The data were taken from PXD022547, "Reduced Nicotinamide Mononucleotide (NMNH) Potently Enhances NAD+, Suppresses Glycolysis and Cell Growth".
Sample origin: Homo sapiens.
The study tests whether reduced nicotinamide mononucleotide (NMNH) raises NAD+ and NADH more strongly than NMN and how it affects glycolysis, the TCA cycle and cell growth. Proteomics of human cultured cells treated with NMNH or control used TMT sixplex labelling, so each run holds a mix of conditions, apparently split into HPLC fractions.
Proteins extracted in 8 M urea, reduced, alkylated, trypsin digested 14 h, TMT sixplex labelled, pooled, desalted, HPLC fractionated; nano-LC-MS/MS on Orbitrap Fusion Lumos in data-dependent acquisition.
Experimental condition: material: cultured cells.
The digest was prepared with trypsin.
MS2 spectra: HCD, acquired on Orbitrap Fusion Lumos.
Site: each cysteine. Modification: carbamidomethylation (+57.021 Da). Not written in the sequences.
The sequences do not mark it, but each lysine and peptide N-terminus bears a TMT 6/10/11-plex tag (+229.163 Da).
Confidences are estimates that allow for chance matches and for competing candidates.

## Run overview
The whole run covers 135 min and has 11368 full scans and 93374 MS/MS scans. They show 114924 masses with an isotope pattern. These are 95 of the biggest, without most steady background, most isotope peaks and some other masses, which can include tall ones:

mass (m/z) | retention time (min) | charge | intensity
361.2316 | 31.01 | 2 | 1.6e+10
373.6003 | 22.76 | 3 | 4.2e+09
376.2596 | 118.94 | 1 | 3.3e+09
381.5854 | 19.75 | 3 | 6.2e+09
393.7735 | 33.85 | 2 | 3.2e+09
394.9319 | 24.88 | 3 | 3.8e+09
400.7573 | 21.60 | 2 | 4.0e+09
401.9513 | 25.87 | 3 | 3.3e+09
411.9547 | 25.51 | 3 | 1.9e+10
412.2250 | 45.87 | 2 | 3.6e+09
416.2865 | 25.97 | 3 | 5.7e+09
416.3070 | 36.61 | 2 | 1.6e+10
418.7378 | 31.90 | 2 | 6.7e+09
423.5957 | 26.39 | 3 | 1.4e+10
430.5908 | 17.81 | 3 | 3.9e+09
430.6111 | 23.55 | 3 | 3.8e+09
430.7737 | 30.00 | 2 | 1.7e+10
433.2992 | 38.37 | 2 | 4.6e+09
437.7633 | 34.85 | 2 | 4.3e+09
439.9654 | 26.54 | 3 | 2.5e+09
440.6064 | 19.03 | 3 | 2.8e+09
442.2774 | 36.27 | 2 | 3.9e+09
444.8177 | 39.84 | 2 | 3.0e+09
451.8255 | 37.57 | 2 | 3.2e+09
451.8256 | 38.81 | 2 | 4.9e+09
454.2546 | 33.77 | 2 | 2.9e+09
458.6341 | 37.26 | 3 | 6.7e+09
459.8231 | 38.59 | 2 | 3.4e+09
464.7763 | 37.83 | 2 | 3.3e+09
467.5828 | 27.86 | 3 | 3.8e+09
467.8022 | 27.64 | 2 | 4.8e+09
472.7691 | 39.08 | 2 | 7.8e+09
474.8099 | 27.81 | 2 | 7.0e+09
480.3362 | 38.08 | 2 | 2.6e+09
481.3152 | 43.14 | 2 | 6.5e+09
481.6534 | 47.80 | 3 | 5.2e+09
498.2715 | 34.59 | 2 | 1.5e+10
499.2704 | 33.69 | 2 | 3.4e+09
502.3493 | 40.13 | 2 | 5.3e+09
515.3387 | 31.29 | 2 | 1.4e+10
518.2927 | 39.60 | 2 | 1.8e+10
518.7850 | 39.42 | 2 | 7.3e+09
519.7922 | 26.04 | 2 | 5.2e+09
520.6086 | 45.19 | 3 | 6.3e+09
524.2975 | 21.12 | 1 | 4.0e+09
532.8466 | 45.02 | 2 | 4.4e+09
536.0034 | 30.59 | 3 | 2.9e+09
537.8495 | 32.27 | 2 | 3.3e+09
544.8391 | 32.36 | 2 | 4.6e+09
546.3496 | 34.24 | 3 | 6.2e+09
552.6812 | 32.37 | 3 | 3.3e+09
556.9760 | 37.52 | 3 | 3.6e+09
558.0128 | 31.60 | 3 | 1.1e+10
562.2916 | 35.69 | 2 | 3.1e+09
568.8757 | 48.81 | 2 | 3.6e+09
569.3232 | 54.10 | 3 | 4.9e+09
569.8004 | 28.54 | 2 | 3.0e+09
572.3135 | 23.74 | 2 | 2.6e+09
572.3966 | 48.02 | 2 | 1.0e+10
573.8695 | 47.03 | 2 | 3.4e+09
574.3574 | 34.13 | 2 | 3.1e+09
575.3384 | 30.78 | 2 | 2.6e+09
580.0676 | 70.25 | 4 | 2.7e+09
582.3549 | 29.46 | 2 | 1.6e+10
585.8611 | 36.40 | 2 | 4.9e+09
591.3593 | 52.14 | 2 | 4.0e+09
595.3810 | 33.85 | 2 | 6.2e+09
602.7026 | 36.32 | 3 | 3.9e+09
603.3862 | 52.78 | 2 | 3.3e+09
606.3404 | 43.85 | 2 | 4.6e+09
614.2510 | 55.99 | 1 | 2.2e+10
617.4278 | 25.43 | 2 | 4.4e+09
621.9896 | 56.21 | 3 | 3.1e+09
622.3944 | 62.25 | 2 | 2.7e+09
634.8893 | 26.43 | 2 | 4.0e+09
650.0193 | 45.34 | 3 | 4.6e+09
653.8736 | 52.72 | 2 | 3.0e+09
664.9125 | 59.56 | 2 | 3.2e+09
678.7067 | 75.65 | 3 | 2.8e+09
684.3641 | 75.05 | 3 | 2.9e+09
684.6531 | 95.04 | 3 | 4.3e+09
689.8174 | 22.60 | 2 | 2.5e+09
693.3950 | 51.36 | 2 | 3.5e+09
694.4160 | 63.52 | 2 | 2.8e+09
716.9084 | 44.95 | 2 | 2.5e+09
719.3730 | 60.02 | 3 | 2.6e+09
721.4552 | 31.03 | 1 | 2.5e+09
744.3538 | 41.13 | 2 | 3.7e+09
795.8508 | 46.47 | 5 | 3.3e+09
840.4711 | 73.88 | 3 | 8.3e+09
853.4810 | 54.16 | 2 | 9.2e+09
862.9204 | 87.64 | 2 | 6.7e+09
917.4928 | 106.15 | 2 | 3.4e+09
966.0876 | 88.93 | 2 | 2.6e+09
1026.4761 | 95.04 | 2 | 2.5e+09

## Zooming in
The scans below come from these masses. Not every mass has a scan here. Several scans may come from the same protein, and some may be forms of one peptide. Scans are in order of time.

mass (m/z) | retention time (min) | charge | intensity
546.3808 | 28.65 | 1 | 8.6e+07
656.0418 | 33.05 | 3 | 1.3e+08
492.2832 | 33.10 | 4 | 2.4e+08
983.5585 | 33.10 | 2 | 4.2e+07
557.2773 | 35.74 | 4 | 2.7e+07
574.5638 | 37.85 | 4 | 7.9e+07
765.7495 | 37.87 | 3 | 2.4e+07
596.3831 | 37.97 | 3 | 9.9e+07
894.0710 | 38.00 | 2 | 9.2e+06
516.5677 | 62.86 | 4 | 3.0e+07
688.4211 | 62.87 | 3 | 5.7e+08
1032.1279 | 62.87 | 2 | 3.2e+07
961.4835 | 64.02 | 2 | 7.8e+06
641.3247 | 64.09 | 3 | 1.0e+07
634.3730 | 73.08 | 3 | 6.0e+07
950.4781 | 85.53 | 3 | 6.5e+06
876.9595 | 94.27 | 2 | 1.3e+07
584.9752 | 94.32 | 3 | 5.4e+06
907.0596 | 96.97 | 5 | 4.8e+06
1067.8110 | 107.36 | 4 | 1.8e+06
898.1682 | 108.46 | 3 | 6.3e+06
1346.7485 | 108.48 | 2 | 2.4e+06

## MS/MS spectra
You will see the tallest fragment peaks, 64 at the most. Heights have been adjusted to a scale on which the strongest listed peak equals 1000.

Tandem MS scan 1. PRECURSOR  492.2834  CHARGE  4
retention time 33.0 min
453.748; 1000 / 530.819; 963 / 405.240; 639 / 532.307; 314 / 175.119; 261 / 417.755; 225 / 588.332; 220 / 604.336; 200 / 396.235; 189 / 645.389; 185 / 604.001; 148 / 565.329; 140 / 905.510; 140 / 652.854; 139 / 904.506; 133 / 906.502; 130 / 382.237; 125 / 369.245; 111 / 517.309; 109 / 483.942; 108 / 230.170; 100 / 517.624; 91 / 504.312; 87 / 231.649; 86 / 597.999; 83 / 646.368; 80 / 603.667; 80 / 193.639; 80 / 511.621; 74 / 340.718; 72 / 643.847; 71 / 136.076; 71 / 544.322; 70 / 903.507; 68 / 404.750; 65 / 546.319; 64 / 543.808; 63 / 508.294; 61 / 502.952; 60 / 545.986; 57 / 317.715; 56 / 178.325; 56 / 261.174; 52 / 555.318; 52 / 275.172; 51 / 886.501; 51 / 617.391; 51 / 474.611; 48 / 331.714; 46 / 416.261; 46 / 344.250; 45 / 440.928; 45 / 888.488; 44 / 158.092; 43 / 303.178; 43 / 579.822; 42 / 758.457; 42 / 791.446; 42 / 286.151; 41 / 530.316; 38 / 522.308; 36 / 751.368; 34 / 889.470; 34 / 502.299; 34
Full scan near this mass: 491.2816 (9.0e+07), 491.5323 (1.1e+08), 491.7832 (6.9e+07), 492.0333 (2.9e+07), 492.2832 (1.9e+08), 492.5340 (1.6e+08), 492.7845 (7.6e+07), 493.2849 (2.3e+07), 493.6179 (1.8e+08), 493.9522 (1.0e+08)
Leading candidate: RYLENGKETLQR selected as M+1
Est. probability: 90%
From: HLA class I histocompatibility antigen, A alpha chain (HLA-A, P04439) (or a close relative)
Fragment assignments:
m/z 136.076: Y immonium
m/z 158.092: y1-NH3
m/z 175.119: y1
m/z 193.639: b1++
m/z 230.170: tag ion
m/z 275.172: b2++
m/z 286.151: y2-NH3
m/z 303.178: y2
m/z 331.714: b3++
m/z 396.235: b4++
m/z 416.261: y3
m/z 517.309: y4
m/z 522.308: y7-NH3++
m/z 530.819: y7++
m/z 532.307: b2-NH3
m/z 643.847: y9-NH3++
m/z 645.389: b3-NH3
m/z 888.488: b5-NH3
m/z 905.510: b5

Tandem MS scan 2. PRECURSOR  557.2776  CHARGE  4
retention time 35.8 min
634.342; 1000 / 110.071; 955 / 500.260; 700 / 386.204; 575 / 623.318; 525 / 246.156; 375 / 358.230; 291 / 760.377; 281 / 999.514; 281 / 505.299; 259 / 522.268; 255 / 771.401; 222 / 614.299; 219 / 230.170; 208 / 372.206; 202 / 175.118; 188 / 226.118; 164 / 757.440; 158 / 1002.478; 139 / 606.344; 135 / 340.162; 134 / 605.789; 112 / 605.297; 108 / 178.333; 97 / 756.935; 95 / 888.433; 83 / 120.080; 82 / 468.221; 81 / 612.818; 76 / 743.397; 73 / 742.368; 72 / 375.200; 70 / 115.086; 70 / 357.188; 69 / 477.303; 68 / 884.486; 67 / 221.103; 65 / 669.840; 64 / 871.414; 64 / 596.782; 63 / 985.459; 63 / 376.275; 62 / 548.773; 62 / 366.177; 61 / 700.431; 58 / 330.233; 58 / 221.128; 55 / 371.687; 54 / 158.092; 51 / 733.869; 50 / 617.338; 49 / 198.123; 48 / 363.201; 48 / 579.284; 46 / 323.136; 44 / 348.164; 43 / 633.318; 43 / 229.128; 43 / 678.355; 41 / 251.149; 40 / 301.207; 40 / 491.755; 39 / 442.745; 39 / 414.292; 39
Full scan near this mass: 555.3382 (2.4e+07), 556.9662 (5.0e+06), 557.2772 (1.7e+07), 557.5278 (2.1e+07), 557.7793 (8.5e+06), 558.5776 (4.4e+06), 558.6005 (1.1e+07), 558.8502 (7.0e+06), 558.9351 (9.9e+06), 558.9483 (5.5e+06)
Leading candidate: QFEHLDPQNQHTFEAR
Est. probability: 99%
From: Nucleobindin-1 (NUCB1, Q02818)
Fragment assignments:
m/z 110.071: H immonium
m/z 120.080: F immonium
m/z 158.092: y1-NH3
m/z 175.118: y1
m/z 198.123: int(PQ-CO)
m/z 226.118: int(PQ)
m/z 229.128: y2-NH3
m/z 230.170: tag ion
m/z 246.156: y2
m/z 251.149: int(HL)
m/z 330.233: a1
m/z 340.162: int(PQN)
m/z 357.188: y3-H2O
m/z 358.230: b1
m/z 366.177: int(HLD)
m/z 371.687: y6-H2O++
m/z 375.200: y3
m/z 386.204: b4++
m/z 442.745: b5++
m/z 468.221: int(PQNQ)
m/z 477.303: a2
m/z 500.260: b6++
m/z 505.299: b2
m/z 522.268: y4
m/z 605.789: y10-NH3++
m/z 606.344: a3
m/z 612.818: b8++
m/z 614.299: y10++
m/z 623.318: y5
m/z 634.342: b3
m/z 669.840: b9++
m/z 733.869: b10++
m/z 742.368: y6-H2O
m/z 760.377: y6
m/z 771.401: b4
m/z 871.414: y7-NH3
m/z 884.486: b5
m/z 888.433: y7
m/z 985.459: y8-NH3
m/z 999.514: b6
m/z 1002.478: y8

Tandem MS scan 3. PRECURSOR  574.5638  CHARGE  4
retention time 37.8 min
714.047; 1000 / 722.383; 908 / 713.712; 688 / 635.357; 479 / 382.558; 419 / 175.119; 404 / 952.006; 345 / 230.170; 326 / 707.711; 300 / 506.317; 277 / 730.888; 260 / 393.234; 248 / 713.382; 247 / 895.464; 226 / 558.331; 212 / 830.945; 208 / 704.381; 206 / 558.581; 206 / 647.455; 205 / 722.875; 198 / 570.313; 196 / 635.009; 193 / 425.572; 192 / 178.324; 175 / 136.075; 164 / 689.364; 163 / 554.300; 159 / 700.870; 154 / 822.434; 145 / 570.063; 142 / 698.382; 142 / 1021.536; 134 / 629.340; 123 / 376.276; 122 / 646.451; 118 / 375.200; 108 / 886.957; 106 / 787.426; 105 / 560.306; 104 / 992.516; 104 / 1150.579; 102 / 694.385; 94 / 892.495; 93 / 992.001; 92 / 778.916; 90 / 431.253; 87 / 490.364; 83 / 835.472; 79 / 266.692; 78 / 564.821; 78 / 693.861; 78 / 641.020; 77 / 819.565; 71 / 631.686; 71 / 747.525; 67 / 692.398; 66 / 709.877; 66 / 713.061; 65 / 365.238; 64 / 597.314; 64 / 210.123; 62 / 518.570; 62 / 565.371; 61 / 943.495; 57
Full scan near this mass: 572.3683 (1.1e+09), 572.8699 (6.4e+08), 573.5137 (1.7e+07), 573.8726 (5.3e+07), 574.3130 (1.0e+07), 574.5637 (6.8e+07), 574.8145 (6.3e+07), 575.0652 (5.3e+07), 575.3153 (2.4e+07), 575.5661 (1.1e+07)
Leading candidate: YLESLGEEQRKEAER
Est. probability: 99%
From: Nucleobindin-1 (NUCB1, Q02818)
Fragment assignments:
m/z 136.075: Y immonium
m/z 175.119: y1
m/z 230.170: tag ion
m/z 365.238: a1
m/z 375.200: y3
m/z 382.558: y7+++
m/z 393.234: b1
m/z 425.572: y8+++
m/z 431.253: y5++
m/z 506.317: b2
m/z 554.300: y12+++
m/z 564.821: y7-NH3++
m/z 570.063: precursor-H2O++++
m/z 570.313: precursor-NH3++++
m/z 597.314: y13+++
m/z 629.340: y8-NH3++
m/z 635.009: y14+++
m/z 635.357: b3
m/z 641.020: b12+++
m/z 693.861: y9-NH3++
m/z 704.381: b4-H2O
m/z 707.711: b14+++
m/z 722.383: b4
m/z 730.888: y10++
m/z 778.916: y11-NH3++
m/z 787.426: y11++
m/z 822.434: y12-NH3++
m/z 830.945: y12++
m/z 835.472: b5
m/z 886.957: y13-NH3++
m/z 892.495: b6
m/z 895.464: y13++
m/z 943.495: y14-NH3++
m/z 952.006: y14++
m/z 1021.536: b7
m/z 1150.579: b8

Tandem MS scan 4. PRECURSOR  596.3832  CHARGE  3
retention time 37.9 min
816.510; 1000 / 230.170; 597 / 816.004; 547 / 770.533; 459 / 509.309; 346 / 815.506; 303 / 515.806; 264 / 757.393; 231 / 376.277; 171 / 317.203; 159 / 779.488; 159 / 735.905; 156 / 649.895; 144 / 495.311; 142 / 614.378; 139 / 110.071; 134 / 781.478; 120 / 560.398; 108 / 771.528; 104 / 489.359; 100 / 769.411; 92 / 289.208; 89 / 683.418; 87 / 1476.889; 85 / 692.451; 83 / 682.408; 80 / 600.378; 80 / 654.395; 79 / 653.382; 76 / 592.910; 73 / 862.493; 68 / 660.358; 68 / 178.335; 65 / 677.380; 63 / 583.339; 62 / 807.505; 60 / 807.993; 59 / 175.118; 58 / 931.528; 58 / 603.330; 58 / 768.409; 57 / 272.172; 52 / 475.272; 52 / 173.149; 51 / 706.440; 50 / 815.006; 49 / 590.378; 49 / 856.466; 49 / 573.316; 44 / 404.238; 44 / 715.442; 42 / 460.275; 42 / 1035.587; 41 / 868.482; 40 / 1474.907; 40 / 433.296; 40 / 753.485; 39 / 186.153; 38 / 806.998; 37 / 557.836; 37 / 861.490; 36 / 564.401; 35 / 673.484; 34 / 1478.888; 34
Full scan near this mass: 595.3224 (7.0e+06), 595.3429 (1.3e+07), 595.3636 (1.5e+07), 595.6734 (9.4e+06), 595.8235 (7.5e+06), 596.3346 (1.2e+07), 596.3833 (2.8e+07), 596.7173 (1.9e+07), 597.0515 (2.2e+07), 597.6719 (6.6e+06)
Leading candidate: SSAQGKPLALK
Est. probability: 99%
From: Ran GTPase-activating protein 1 (RANGAP1, P46060)
Fragment assignments:
m/z 230.170: tag ion
m/z 289.208: a1
m/z 317.203: b1
m/z 376.277: y1
m/z 404.238: b2
m/z 475.272: b3
m/z 489.359: y2
m/z 509.309: b6++
m/z 557.836: b7++
m/z 560.398: y3
m/z 564.401: y6++
m/z 590.378: precursor-H2O+++
m/z 592.910: y7++
m/z 603.330: b4
m/z 614.378: b8++
m/z 649.895: b9++
m/z 660.358: b5
m/z 673.484: y4
m/z 706.440: b10++
m/z 770.533: y5

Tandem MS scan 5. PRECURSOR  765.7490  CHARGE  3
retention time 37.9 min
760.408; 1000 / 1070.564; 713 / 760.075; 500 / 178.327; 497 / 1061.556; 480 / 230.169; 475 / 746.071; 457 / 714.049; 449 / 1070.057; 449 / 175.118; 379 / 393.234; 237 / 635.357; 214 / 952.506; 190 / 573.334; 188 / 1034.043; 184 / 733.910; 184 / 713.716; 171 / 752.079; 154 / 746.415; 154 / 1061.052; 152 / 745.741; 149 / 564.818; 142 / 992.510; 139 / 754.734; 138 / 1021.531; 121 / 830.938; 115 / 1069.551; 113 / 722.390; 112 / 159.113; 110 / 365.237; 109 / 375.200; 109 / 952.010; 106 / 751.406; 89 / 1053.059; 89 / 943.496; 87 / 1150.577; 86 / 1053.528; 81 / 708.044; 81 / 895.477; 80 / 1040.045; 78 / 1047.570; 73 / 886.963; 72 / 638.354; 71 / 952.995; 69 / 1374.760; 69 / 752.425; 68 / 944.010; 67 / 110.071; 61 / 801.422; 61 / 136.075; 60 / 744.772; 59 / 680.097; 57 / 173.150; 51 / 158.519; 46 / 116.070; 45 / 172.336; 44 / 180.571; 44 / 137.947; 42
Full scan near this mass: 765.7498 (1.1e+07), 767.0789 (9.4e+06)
The same neutral mass as scan 3, at another charge and at about the same time. Recurring here: that scan's b4, b7, b8, y1, y3, y12++, y13++ and y14++.
Leading candidate: YLESLGEEQRKEAER
Est. probability: 99%
From: Nucleobindin-1 (NUCB1, Q02818)
Fragment assignments:
m/z 136.075: Y immonium
m/z 175.118: y1
m/z 230.169: tag ion
m/z 365.237: a1
m/z 375.200: y3
m/z 393.234: b1
m/z 564.818: y7-NH3++
m/z 573.334: y7++
m/z 635.357: b3
m/z 722.390: b4
m/z 760.075: precursor-NH3+++
m/z 760.408: precursor-NH3+++ iso1
m/z 830.938: y12++
m/z 886.963: y13-NH3++
m/z 895.477: y13++
m/z 943.496: y14-NH3++
m/z 952.010: y14++
m/z 952.506: b12-NH3++
m/z 1021.531: b7
m/z 1061.052: b14++
m/z 1150.577: b8

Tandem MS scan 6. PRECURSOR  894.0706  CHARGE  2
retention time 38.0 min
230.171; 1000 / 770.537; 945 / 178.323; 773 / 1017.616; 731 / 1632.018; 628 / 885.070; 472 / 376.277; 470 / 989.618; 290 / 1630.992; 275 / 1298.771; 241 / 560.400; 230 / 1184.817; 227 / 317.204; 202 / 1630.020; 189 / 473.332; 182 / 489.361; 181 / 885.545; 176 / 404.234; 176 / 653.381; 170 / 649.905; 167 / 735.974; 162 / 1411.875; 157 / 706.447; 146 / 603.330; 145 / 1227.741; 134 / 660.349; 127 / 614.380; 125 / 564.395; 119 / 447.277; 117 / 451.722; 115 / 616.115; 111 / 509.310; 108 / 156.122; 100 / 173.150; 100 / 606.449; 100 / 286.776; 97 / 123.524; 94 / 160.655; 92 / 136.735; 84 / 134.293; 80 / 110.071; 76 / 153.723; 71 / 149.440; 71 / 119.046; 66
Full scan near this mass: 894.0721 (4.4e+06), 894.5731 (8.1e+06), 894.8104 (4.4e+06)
The same neutral mass as scan 4, at another charge and at about the same time. Shared peaks include that scan's b8++, b9++, b10++, y1, y2, y3, y5 and y6++.
Leading candidate: SSAQGKPLALK
Est. probability: 99%
From: Ran GTPase-activating protein 1 (RANGAP1, P46060)
Fragment assignments:
m/z 230.171: tag ion
m/z 317.204: b1
m/z 376.277: y1
m/z 404.234: b2
m/z 447.277: a3
m/z 489.361: y2
m/z 509.310: b6++
m/z 560.400: y3
m/z 564.395: y6++
m/z 603.330: b4
m/z 614.380: b8++
m/z 649.905: b9++
m/z 660.349: b5
m/z 706.447: b10++
m/z 735.974: y10++
m/z 770.537: y5
m/z 885.070: precursor-H2O++
m/z 885.545: precursor-NH3++
m/z 989.618: a6
m/z 1017.616: b6
m/z 1184.817: y7
m/z 1227.741: b8
m/z 1298.771: b9
m/z 1411.875: b10

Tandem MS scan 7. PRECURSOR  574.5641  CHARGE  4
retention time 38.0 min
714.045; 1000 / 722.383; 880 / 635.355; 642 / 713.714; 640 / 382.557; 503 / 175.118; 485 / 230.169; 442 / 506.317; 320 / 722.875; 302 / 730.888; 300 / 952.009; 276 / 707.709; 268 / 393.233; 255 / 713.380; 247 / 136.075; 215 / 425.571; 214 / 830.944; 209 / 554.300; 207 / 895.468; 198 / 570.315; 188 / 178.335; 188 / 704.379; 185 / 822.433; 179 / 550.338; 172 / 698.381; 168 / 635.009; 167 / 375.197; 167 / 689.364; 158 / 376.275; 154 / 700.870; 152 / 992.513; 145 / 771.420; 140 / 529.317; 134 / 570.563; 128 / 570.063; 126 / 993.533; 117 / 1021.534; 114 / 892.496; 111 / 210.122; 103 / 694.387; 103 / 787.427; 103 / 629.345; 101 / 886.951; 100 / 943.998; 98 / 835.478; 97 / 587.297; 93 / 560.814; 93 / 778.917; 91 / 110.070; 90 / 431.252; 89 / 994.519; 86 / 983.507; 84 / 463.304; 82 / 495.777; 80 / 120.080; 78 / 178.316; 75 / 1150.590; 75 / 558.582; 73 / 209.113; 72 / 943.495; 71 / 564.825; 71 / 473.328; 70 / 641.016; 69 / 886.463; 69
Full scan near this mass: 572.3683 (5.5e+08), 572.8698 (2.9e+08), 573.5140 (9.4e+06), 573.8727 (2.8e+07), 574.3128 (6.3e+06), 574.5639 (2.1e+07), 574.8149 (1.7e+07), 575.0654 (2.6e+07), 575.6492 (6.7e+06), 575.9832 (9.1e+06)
The same precursor as scan 3 and at about the same time. Shared peaks include scan 3's y8+++, y10++, y11++, y12++, y12+++, y13++, y14++ and y14+++.
Leading candidate: YLESLGEEQRKEAER
Est. probability: 99%
From: Nucleobindin-1 (NUCB1, Q02818)
Fragment assignments:
m/z 136.075: Y immonium
m/z 175.118: y1
m/z 230.169: tag ion
m/z 375.197: y3
m/z 382.557: y7+++
m/z 393.233: b1
m/z 425.571: y8+++
m/z 431.252: y5++
m/z 506.317: b2
m/z 554.300: y12+++
m/z 564.825: y7-NH3++
m/z 570.063: precursor-H2O++++
m/z 570.315: precursor-NH3++++
m/z 570.563: precursor-NH3++++ iso1
m/z 629.345: y8-NH3++
m/z 635.009: y14+++
m/z 635.355: b3
m/z 641.016: b12+++
m/z 704.379: b4-H2O
m/z 707.709: b14+++
m/z 722.383: b4
m/z 730.888: y10++
m/z 778.917: y11-NH3++
m/z 787.427: y11++
m/z 822.433: y12-NH3++
m/z 830.944: y12++
m/z 835.478: b5
m/z 886.463: y13-H2O++
m/z 886.951: y13-NH3++
m/z 892.496: b6
m/z 895.468: y13++
m/z 943.495: y14-NH3++
m/z 943.998: y14-NH3++ iso1
m/z 952.009: y14++
m/z 1021.534: b7
m/z 1150.590: b8

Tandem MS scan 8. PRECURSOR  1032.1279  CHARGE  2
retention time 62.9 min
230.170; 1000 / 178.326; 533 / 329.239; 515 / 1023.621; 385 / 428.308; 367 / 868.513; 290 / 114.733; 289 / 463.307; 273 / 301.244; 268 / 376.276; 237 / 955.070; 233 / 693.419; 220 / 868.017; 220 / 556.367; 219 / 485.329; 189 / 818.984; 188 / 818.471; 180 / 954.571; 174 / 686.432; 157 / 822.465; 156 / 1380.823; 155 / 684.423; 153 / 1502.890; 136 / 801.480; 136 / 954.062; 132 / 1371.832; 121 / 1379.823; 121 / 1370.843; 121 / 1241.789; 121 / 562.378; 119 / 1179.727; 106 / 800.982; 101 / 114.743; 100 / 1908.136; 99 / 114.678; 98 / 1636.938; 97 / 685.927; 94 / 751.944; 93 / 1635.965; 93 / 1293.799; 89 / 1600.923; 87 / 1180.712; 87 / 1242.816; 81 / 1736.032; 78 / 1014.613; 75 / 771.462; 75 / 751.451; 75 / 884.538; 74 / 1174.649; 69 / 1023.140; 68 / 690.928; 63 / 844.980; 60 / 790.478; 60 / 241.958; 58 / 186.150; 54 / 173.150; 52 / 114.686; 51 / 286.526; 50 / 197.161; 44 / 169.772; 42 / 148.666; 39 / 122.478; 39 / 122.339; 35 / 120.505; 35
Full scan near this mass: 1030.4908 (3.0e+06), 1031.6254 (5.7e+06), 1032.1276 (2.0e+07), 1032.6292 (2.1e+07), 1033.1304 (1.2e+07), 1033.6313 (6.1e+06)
Leading candidate: VVGAQSLKEMVSK
Est. probability: 99%
From: 6-phosphogluconate dehydrogenase, decarboxylating (PGD, P52209)
Fragment assignments:
m/z 230.170: tag ion
m/z 301.244: a1
m/z 329.239: b1
m/z 376.276: y1
m/z 428.308: b2
m/z 463.307: y2
m/z 485.329: b3
m/z 556.367: b4
m/z 562.378: y3
m/z 684.423: b5
m/z 685.927: b9++
m/z 686.432: b9++ iso1
m/z 693.419: y4
m/z 751.451: b10++
m/z 771.462: b6
m/z 800.982: b11++
m/z 801.480: b11++ iso1
m/z 818.471: y11++
m/z 822.465: y5
m/z 868.017: y12++
m/z 868.513: y12++ iso1
m/z 884.538: b7
m/z 1023.140: precursor-H2O++
m/z 1023.621: precursor-NH3++
m/z 1179.727: y6
m/z 1241.789: b8
m/z 1370.843: b9
m/z 1379.823: y8
m/z 1380.823: y8 iso1
m/z 1635.965: y11

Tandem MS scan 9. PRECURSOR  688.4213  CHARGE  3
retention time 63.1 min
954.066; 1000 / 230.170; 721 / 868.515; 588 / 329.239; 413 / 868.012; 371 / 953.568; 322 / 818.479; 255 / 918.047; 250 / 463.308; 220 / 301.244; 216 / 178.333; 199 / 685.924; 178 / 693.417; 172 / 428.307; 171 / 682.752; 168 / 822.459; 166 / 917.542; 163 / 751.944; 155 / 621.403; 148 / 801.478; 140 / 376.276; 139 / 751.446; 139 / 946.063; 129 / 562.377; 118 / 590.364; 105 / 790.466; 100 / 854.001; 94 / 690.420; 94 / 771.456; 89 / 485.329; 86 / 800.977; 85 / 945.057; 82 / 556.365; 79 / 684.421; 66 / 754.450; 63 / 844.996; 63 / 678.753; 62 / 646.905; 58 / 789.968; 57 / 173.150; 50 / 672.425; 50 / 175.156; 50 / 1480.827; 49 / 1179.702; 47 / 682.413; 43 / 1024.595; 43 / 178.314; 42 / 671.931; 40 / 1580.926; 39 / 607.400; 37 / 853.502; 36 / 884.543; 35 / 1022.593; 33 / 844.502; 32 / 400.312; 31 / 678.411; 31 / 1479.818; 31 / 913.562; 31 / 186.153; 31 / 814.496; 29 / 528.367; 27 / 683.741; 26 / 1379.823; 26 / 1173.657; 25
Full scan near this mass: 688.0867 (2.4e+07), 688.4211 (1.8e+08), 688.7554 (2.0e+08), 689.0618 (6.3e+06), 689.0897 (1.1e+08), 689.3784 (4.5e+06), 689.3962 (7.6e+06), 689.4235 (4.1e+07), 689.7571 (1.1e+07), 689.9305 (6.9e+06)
Same neutral mass as scan 8, at another charge and at about the same time. The peaks in common include that scan's y1, y2, y3, y4, y5, y8, y11++ and y12++.
Leading candidate: VVGAQSLKEMVSK
Est. probability: 99%
From: 6-phosphogluconate dehydrogenase, decarboxylating (PGD, P52209)
Fragment assignments:
m/z 230.170: tag ion
m/z 301.244: a1
m/z 329.239: b1
m/z 376.276: y1
m/z 400.312: a2
m/z 428.307: b2
m/z 463.308: y2
m/z 485.329: b3
m/z 528.367: a4
m/z 556.365: b4
m/z 562.377: y3
m/z 590.364: y6++
m/z 621.403: b8++
m/z 646.905: y7++
m/z 682.413: precursor-H2O+++
m/z 682.752: precursor-NH3+++
m/z 684.421: b5
m/z 685.924: b9++
m/z 690.420: y8++
m/z 693.417: y4
m/z 751.446: b10++
m/z 751.944: b10++ iso1
m/z 754.450: y9++
m/z 771.456: b6
m/z 789.968: y10++
m/z 790.466: y10++ iso1
m/z 800.977: b11++
m/z 801.478: b11++ iso1
m/z 818.479: y11++
m/z 822.459: y5
m/z 844.502: b12++
m/z 844.996: b12++ iso1
m/z 868.012: y12++
m/z 868.515: y12++ iso1
m/z 884.543: b7
m/z 1379.823: y8

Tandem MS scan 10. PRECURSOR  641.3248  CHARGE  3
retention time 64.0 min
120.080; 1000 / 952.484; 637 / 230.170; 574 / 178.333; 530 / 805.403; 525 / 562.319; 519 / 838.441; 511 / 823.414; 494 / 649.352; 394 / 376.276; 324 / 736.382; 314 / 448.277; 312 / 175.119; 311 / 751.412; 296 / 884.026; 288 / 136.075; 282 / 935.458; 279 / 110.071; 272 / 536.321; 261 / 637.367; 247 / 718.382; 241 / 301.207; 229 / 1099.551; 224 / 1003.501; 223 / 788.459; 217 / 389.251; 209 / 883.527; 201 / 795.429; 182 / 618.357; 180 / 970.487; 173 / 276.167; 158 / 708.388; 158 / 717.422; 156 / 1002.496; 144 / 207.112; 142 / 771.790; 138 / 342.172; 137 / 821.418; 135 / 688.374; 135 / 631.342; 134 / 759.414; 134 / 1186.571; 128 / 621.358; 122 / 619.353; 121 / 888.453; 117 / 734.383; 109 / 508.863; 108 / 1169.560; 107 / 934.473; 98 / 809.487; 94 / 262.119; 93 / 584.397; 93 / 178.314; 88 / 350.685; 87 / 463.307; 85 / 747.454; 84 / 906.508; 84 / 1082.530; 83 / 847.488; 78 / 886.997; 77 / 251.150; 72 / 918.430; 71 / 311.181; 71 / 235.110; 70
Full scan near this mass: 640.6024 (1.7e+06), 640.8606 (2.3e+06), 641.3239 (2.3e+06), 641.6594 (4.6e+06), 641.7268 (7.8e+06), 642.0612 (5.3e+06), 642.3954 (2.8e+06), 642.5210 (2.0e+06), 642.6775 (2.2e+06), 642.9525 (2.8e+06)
Leading candidate: AFNSSSFNSNTFLTR
Est. probability: 99%
From: Ran GTPase-activating protein 1 (RANGAP1, P46060)
Fragment assignments:
m/z 120.080: F immonium
m/z 175.119: y1
m/z 207.112: int(SF-CO)
m/z 230.170: tag ion
m/z 235.110: int(SF)
m/z 262.119: int(FN)
m/z 276.167: y2
m/z 301.207: b1
m/z 389.251: y3
m/z 448.277: b2
m/z 536.321: y4
m/z 562.319: b3
m/z 619.353: y5-H2O
m/z 621.358: a4
m/z 631.342: b4-H2O
m/z 637.367: y5
m/z 649.352: b4
m/z 708.388: a5
m/z 734.383: y6-NH3
m/z 736.382: b5
m/z 751.412: y6
m/z 805.403: b6-H2O
m/z 821.418: y7-NH3
m/z 823.414: b6
m/z 838.441: y7
m/z 934.473: y8-H2O
m/z 935.458: y8-NH3
m/z 952.484: y8
m/z 970.487: b7
m/z 1082.530: y9-NH3
m/z 1099.551: y9
m/z 1169.560: y10-NH3

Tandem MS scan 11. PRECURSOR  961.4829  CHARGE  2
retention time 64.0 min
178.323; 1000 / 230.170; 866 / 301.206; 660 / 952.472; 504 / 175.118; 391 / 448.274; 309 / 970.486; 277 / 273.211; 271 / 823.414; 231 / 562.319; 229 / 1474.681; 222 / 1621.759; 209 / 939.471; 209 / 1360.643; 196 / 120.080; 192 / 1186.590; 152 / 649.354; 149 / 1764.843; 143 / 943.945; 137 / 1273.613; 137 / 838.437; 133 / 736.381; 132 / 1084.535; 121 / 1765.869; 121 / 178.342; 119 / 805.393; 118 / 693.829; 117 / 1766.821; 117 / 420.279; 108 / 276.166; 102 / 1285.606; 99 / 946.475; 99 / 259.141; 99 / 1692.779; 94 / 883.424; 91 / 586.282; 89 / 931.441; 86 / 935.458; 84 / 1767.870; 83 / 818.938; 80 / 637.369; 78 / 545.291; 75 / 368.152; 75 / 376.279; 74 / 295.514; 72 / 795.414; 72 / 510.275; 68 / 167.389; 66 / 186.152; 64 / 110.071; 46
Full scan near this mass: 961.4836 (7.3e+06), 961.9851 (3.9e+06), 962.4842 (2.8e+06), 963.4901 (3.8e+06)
The same neutral mass as scan 10, in a different charge state and at about the same time. Recurring here: that scan's b5, b6, b7, y1, y2, y5, y7 and y8.
Leading candidate: AFNSSSFNSNTFLTR
Est. probability: 99%
From: Ran GTPase-activating protein 1 (RANGAP1, P46060)
Fragment assignments:
m/z 120.080: F immonium
m/z 175.118: y1
m/z 230.170: tag ion
m/z 259.141: y2-NH3
m/z 273.211: a1
m/z 276.166: y2
m/z 301.206: b1
m/z 420.279: a2
m/z 448.274: b2
m/z 545.291: b3-NH3
m/z 562.319: b3
m/z 637.369: y5
m/z 649.354: b4
m/z 736.381: b5
m/z 795.414: a6
m/z 805.393: b6-H2O
m/z 823.414: b6
m/z 838.437: y7
m/z 935.458: y8-NH3
m/z 952.472: y8
m/z 970.486: b7
m/z 1084.535: b8
m/z 1186.590: y10
m/z 1273.613: y11
m/z 1285.606: b10
m/z 1360.643: y12
m/z 1474.681: y13
m/z 1621.759: y14

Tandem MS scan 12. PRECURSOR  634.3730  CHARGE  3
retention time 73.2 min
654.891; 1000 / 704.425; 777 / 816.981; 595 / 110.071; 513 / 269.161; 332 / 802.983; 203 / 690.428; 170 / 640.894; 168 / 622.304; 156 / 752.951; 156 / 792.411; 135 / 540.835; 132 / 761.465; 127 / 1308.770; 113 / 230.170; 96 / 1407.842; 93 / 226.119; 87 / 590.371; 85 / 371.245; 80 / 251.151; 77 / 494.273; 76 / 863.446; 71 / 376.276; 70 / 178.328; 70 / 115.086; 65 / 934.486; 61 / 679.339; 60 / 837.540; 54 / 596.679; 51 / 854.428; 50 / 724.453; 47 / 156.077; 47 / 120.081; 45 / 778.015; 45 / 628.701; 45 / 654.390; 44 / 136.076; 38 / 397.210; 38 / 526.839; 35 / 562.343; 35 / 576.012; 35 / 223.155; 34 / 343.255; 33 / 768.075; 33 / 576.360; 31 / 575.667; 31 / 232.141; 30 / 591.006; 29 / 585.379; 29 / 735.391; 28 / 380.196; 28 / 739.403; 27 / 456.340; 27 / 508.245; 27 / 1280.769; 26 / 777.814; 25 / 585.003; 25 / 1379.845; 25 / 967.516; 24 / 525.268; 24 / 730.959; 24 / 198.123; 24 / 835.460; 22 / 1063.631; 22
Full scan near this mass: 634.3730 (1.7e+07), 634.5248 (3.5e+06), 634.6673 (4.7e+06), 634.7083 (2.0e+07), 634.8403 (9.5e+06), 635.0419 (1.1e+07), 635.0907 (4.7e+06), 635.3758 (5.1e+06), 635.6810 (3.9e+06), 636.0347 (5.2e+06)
Leading candidate: LLERLPEVEVPQHL
Est. probability: 99%
From: Nucleobindin-1 (NUCB1, Q02818)
Fragment assignments:
m/z 110.071: H immonium
m/z 198.123: int(PQ-CO)
m/z 226.119: int(PQ)
m/z 230.170: tag ion
m/z 251.151: y2-H2O
m/z 269.161: y2
m/z 343.255: b1
m/z 371.245: b4++
m/z 380.196: y3-NH3
m/z 456.340: b2
m/z 494.273: y4
m/z 540.835: b7++
m/z 585.379: b3
m/z 590.371: b8++
m/z 628.701: precursor-NH3+++
m/z 654.891: b9++
m/z 704.425: b10++
m/z 724.453: b4-NH3
m/z 752.951: b11++
m/z 816.981: b12++
m/z 837.540: b5-NH3
m/z 1063.631: b7-NH3
m/z 1308.770: b9
m/z 1379.845: a10
m/z 1407.842: b10

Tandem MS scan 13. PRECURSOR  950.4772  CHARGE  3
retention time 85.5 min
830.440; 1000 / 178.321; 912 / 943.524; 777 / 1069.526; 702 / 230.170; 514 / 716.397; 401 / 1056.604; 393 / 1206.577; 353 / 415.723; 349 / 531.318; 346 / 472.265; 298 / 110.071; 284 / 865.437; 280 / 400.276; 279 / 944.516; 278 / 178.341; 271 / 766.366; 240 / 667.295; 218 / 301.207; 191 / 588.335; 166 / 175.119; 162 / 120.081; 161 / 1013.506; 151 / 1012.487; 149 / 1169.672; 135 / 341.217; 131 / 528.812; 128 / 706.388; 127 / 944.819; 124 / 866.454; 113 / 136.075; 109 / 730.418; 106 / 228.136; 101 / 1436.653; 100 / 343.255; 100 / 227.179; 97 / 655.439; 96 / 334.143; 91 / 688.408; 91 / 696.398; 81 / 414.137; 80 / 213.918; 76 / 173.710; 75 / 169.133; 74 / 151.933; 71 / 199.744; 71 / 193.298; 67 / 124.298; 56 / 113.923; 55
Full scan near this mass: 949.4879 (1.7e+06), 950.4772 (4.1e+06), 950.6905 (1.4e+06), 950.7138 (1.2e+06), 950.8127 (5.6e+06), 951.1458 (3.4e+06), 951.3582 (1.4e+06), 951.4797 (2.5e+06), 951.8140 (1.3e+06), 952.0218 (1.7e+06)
Leading candidate: AVMGQNLILNMNDHGFVVCAFNR
Est. probability: 99%
From: 6-phosphogluconate dehydrogenase, decarboxylating (PGD, P52209)
Fragment assignments:
m/z 110.071: H immonium
m/z 120.081: F immonium
m/z 175.119: y1
m/z 228.136: int(NL)
m/z 230.170: tag ion
m/z 301.207: b1
m/z 341.217: int(NLI)
m/z 400.276: b2
m/z 531.318: b3
m/z 588.335: b4
m/z 667.295: y5
m/z 716.397: b5
m/z 766.366: y6
m/z 830.440: b6
m/z 865.437: y7
m/z 943.524: b7
m/z 1056.604: b8
m/z 1069.526: y9
m/z 1206.577: y10

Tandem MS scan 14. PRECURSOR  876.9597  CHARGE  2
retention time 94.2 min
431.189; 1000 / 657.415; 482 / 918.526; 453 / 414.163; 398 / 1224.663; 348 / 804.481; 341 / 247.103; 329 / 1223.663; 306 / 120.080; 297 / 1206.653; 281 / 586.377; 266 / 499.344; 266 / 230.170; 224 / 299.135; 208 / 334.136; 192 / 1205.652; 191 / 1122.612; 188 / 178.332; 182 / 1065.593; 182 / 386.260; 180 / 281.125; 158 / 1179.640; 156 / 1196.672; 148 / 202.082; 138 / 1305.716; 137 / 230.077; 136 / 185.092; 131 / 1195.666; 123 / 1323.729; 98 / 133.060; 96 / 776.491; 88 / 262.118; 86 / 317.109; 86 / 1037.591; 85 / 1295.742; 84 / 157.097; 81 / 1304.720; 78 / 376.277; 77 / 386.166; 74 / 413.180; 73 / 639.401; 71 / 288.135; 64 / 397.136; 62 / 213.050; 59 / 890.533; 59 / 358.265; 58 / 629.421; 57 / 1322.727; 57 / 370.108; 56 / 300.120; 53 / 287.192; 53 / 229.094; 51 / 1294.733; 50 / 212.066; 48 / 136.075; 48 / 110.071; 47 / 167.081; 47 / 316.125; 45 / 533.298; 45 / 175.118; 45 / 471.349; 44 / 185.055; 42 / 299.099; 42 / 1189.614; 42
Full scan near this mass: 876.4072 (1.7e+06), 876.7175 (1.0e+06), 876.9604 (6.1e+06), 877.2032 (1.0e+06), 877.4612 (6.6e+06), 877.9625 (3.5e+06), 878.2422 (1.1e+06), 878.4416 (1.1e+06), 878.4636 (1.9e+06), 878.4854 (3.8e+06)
Leading candidate: GVLSAFNFGTVPSNN
Est. probability: 99%
From: Importin-8 (IPO8, O15397)
Fragment assignments:
m/z 120.080: F immonium
m/z 133.060: y1
m/z 157.097: int(PS-CO)
m/z 167.081: int(PS-H2O)
m/z 185.092: int(PS)
m/z 202.082: int(SN)
m/z 229.094: y2-H2O
m/z 230.077: y2-NH3
m/z 230.170: tag ion
m/z 247.103: y2
m/z 262.118: int(FN)
m/z 281.125: int(PSN-H2O)
m/z 287.192: b1
m/z 299.135: int(PSN)
m/z 316.125: y3-H2O
m/z 317.109: y3-NH3
m/z 334.136: y3
m/z 358.265: a2
m/z 386.260: b2
m/z 413.180: y4-H2O
m/z 414.163: y4-NH3
m/z 431.189: y4
m/z 471.349: a3
m/z 499.344: b3
m/z 586.377: b4
m/z 629.421: a5
m/z 639.401: b5-H2O
m/z 657.415: b5
m/z 776.491: a6
m/z 804.481: b6
m/z 890.533: a7
m/z 918.526: b7
m/z 1065.593: b8
m/z 1122.612: b9
m/z 1195.666: a10
m/z 1196.672: a10 iso1
m/z 1205.652: b10-H2O
m/z 1206.653: b10-H2O iso1
m/z 1223.663: b10
m/z 1224.663: b10 iso1
m/z 1294.733: a11
m/z 1304.720: b11-H2O
m/z 1305.716: b11-NH3
m/z 1322.727: b11

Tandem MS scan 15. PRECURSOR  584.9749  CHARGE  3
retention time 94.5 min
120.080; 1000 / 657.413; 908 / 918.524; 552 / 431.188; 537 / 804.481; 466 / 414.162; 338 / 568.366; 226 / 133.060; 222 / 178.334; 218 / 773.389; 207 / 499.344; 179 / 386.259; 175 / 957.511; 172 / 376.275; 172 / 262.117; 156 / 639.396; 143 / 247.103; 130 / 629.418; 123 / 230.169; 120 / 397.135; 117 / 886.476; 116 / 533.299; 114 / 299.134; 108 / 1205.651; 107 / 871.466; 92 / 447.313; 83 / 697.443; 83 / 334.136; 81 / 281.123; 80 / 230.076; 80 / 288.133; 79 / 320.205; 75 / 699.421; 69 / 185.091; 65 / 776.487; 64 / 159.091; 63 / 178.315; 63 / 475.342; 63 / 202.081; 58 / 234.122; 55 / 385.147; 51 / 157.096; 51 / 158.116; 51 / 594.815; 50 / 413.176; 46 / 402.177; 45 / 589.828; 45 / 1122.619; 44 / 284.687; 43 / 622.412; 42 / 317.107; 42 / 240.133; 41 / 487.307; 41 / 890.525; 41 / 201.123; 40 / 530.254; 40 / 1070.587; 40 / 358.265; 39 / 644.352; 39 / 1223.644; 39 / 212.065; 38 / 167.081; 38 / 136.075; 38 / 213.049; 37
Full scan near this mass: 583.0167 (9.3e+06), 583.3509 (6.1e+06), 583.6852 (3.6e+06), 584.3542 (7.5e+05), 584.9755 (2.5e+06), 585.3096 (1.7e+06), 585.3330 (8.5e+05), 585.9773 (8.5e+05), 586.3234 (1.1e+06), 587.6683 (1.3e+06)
The same neutral mass as scan 14, in a different charge state and at about the same time. Recurring here: scan 14's b5, b6, b7, b9, y1, y2, y3 and y4.
Leading candidate: GVLSAFNFGTVPSNN
Est. probability: 99%
From: Importin-8 (IPO8, O15397)
Fragment assignments:
m/z 120.080: F immonium
m/z 133.060: y1
m/z 157.096: int(PS-CO)
m/z 167.081: int(PS-H2O)
m/z 185.091: int(PS)
m/z 201.123: int(LS)
m/z 202.081: int(SN)
m/z 230.076: y2-NH3
m/z 230.169: tag ion
m/z 234.122: int(FN-CO)
m/z 247.103: y2
m/z 262.117: int(FN)
m/z 281.123: int(PSN-H2O)
m/z 299.134: int(PSN)
m/z 317.107: y3-NH3
m/z 334.136: y3
m/z 358.265: a2
m/z 386.259: b2
m/z 413.176: y4-H2O
m/z 414.162: y4-NH3
m/z 431.188: y4
m/z 499.344: b3
m/z 530.254: y5
m/z 568.366: b4-H2O
m/z 629.418: a5
m/z 639.396: b5-H2O
m/z 657.413: b5
m/z 776.487: a6
m/z 804.481: b6
m/z 890.525: a7
m/z 918.524: b7
m/z 1122.619: b9
m/z 1205.651: b10-H2O

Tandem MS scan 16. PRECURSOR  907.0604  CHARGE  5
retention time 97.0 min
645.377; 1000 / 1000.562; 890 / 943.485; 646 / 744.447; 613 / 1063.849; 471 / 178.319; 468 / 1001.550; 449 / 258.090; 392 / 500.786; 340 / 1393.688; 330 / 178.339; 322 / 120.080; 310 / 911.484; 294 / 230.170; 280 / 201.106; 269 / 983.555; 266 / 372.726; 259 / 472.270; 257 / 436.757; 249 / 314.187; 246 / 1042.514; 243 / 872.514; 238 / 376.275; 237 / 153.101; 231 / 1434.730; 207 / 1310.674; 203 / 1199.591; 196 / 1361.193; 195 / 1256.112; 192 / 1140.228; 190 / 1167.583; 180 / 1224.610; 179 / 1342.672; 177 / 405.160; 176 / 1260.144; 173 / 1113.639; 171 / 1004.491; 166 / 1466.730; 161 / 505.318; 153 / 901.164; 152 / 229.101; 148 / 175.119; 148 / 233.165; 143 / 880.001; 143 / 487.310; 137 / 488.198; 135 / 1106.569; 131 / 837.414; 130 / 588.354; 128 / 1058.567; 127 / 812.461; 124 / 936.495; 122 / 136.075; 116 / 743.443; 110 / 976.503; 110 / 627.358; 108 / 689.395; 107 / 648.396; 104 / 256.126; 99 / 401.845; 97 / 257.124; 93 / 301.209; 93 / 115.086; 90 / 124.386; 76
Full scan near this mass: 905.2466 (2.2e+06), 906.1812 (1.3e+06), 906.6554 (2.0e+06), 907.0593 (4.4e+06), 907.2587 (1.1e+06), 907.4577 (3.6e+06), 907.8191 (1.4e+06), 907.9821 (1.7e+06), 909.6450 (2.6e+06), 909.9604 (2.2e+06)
Leading candidate: AVSTGVQAGIPMPCFTTALSFYDGYRHEM(ox)LPASLIQAQR selected as M+2
Est. probability: 90%
From: 6-phosphogluconate dehydrogenase, decarboxylating (PGD, P52209)
Fragment assignments:
m/z 120.080: F immonium
m/z 136.075: Y immonium
m/z 175.119: y1
m/z 230.170: tag ion
m/z 257.124: int(QAG)
m/z 301.209: b1
m/z 405.160: int(PCF)
m/z 487.310: b3
m/z 588.354: b4
m/z 627.358: b5-H2O
m/z 645.377: b5
m/z 744.447: b6
m/z 872.514: b7
m/z 911.484: y16-CH4SO++
m/z 943.485: y16++
m/z 983.555: y9
m/z 1000.562: b9
m/z 1113.639: b10
m/z 1167.583: y20-CH4SO++
m/z 1199.591: y20++
m/z 1256.112: y21++

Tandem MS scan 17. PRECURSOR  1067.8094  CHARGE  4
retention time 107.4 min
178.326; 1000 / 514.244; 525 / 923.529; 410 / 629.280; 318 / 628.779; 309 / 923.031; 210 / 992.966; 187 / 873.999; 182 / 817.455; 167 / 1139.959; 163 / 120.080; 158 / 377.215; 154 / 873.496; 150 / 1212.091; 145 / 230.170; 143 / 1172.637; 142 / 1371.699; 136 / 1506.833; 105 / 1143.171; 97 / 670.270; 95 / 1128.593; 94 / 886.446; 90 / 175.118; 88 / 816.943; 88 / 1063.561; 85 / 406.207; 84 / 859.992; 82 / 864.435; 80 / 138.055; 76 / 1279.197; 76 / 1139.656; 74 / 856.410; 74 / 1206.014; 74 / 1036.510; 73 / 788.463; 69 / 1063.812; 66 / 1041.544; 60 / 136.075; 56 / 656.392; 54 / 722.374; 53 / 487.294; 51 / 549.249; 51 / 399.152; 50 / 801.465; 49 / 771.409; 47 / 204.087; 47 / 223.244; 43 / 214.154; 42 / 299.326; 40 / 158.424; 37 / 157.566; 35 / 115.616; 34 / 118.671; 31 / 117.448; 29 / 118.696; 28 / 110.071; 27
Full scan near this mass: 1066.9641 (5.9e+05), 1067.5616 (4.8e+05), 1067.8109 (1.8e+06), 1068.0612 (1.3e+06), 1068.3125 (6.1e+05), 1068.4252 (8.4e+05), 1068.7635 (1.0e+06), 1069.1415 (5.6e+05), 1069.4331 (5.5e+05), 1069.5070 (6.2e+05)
Leading candidate: AGQAVDDFIEKLVPLLDTGDIIIDGGN(deam)SEYRDTTR selected as M+2
Est. probability: 80%
From: 6-phosphogluconate dehydrogenase, decarboxylating (PGD, P52209), if the peptide is right
Fragment assignments:
m/z 120.080: F immonium
m/z 136.075: Y immonium
m/z 175.118: y1
m/z 230.170: tag ion
m/z 377.215: y3
m/z 406.207: y6++
m/z 514.244: y8++
m/z 628.779: y11++
m/z 629.280: y11++ iso1
m/z 656.392: b5
m/z 873.496: b12++
m/z 873.999: b12++ iso1
m/z 886.446: b7
m/z 923.031: b13++
m/z 923.529: b13++ iso1
m/z 1128.593: b9-H2O

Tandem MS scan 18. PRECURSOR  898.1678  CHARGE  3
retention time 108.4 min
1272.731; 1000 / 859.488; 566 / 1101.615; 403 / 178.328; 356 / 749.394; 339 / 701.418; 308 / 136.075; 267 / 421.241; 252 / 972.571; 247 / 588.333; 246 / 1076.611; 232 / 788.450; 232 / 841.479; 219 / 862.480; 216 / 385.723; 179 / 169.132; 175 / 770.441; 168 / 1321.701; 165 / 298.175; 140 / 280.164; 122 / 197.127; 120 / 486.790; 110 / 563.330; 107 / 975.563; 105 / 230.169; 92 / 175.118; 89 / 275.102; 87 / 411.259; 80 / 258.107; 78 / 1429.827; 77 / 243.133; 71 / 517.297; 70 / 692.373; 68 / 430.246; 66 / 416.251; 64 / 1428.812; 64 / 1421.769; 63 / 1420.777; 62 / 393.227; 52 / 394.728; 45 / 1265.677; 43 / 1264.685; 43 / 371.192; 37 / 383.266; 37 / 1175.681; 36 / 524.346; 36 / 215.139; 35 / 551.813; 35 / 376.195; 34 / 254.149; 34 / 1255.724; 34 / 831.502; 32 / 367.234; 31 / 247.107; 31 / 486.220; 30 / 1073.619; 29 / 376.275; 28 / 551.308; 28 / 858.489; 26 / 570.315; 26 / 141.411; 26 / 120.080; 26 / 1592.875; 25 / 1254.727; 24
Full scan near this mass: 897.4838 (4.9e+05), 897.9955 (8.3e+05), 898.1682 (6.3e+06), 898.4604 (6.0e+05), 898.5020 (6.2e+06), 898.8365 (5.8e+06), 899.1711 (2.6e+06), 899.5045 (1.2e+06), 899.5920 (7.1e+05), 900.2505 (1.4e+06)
Leading candidate: WTAISALEYGVPVTLIGEAVFAR
Est. probability: 99%
From: 6-phosphogluconate dehydrogenase, decarboxylating (PGD, P52209)
Fragment assignments:
m/z 120.080: F immonium
m/z 136.075: Y immonium
m/z 169.132: int(VP-CO)
m/z 175.118: y1
m/z 197.127: int(VP)
m/z 215.139: int(TL)
m/z 230.169: tag ion
m/z 243.133: int(LE)
m/z 254.149: int(GVP)
m/z 258.107: int(GEA)
m/z 280.164: int(PVT-H2O)
m/z 298.175: int(PVT)
m/z 371.192: int(IGEA)
m/z 376.195: y3-NH3
m/z 393.227: y3
m/z 411.259: int(PVTL)
m/z 416.251: b1
m/z 517.297: b2
m/z 524.346: int(PVTLI)
m/z 563.330: y5
m/z 588.333: b3
m/z 692.373: y6
m/z 701.418: b4
m/z 749.394: y7
m/z 770.441: b5-H2O
m/z 788.450: b5
m/z 841.479: b6-H2O
m/z 859.488: b6
m/z 862.480: y8
m/z 972.571: b7
m/z 975.563: y9
m/z 1073.619: a8
m/z 1076.611: y10
m/z 1101.615: b8
m/z 1175.681: y11
m/z 1254.727: y12-H2O
m/z 1255.724: y12-H2O iso1
m/z 1264.685: b9
m/z 1272.731: y12
m/z 1321.701: b10
m/z 1420.777: b11
m/z 1421.769: b11 iso1
m/z 1428.812: y14
m/z 1429.827: y14 iso1

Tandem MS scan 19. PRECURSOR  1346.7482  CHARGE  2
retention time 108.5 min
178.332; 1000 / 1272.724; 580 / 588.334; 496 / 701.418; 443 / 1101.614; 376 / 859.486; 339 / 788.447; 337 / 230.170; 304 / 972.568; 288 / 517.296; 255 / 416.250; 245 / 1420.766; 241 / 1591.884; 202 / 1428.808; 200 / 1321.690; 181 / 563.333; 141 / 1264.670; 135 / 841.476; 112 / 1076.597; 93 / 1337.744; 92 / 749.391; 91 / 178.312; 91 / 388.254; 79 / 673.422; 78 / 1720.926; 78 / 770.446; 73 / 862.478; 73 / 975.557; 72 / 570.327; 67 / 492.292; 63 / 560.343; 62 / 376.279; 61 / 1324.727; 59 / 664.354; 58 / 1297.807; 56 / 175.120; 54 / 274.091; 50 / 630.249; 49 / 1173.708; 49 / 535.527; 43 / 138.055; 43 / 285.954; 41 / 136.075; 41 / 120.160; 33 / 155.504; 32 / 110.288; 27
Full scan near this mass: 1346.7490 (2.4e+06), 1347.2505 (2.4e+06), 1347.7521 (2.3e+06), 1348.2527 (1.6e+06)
Same neutral mass as scan 18, in a different charge state and at about the same time. Recurring here: that scan's y1, y5, y7, y8, y9, y10, y12 and y14.
Leading candidate: WTAISALEYGVPVTLIGEAVFAR
Est. probability: 99%
From: 6-phosphogluconate dehydrogenase, decarboxylating (PGD, P52209)
Fragment assignments:
m/z 136.075: Y immonium
m/z 175.120: y1
m/z 230.170: tag ion
m/z 388.254: a1
m/z 416.250: b1
m/z 492.292: y4
m/z 517.296: b2
m/z 560.343: a3
m/z 563.333: y5
m/z 570.327: b3-H2O
m/z 588.334: b3
m/z 673.422: a4
m/z 701.418: b4
m/z 749.391: y7
m/z 770.446: b5-H2O
m/z 788.447: b5
m/z 841.476: b6-H2O
m/z 859.486: b6
m/z 862.478: y8
m/z 972.568: b7
m/z 975.557: y9
m/z 1076.597: y10
m/z 1101.614: b8
m/z 1264.670: b9
m/z 1272.724: y12
m/z 1321.690: b10
m/z 1337.744: precursor-H2O++
m/z 1420.766: b11
m/z 1428.808: y14
m/z 1591.884: y15
m/z 1720.926: y16

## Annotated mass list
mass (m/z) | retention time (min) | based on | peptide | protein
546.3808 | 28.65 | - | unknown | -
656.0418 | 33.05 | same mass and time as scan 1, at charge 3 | RYLENGKETLQR selected as M+1 | HLA-A (or a close relative)
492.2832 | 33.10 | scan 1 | RYLENGKETLQR selected as M+1 | HLA-A (or a close relative)
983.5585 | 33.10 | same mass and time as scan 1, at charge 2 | RYLENGKETLQR selected as M+1 | HLA-A (or a close relative)
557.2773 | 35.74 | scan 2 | QFEHLDPQNQHTFEAR | NUCB1
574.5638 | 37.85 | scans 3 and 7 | YLESLGEEQRKEAER | NUCB1
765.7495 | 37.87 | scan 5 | YLESLGEEQRKEAER | NUCB1
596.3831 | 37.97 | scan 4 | SSAQGKPLALK | RANGAP1
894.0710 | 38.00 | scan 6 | SSAQGKPLALK | RANGAP1
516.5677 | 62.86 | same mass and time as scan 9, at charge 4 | VVGAQSLKEMVSK | PGD
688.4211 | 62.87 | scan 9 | VVGAQSLKEMVSK | PGD
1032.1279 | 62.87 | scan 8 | VVGAQSLKEMVSK | PGD
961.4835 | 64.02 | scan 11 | AFNSSSFNSNTFLTR | RANGAP1
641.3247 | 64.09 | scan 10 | AFNSSSFNSNTFLTR | RANGAP1
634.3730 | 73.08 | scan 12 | LLERLPEVEVPQHL | NUCB1
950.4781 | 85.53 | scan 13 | AVMGQNLILNMNDHGFVVCAFNR | PGD
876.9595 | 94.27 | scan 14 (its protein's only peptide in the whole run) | GVLSAFNFGTVPSNN | IPO8 (rests on one peptide)
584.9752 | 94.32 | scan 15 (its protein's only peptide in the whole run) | GVLSAFNFGTVPSNN | IPO8 (rests on one peptide)
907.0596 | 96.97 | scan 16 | AVSTGVQAGIPMPCFTTALSFYDGYRHEM(ox)LPASLIQAQR selected as M+2 | PGD
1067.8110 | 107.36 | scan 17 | AGQAVDDFIEKLVPLLDTGDIIIDGGN(deam)SEYRDTTR selected as M+2 (uncertain) | PGD, if the peptide is right
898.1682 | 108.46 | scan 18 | WTAISALEYGVPVTLIGEAVFAR | PGD
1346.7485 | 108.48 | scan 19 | WTAISALEYGVPVTLIGEAVFAR | PGD

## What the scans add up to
- Scans 2, 3, 5, 7 and 12: 3 peptides of Nucleobindin-1 (NUCB1, Q02818). These scans cover residues 137-152, 190-204 and 448-461 of its 461 residues.
- Scans 4, 6, 10 and 11: 2 peptides of Ran GTPase-activating protein 1 (RANGAP1, P46060). These scans cover residues 173-183 and 501-515 of its 587 residues.
- Scans 8, 9, 13, 16, 18 and 19: 4 peptides of 6-phosphogluconate dehydrogenase, decarboxylating (PGD, P52209). These scans cover residues 12-34, 52-64, 266-288 and 409-447 of its 483 residues. Scan 17 may belong here too.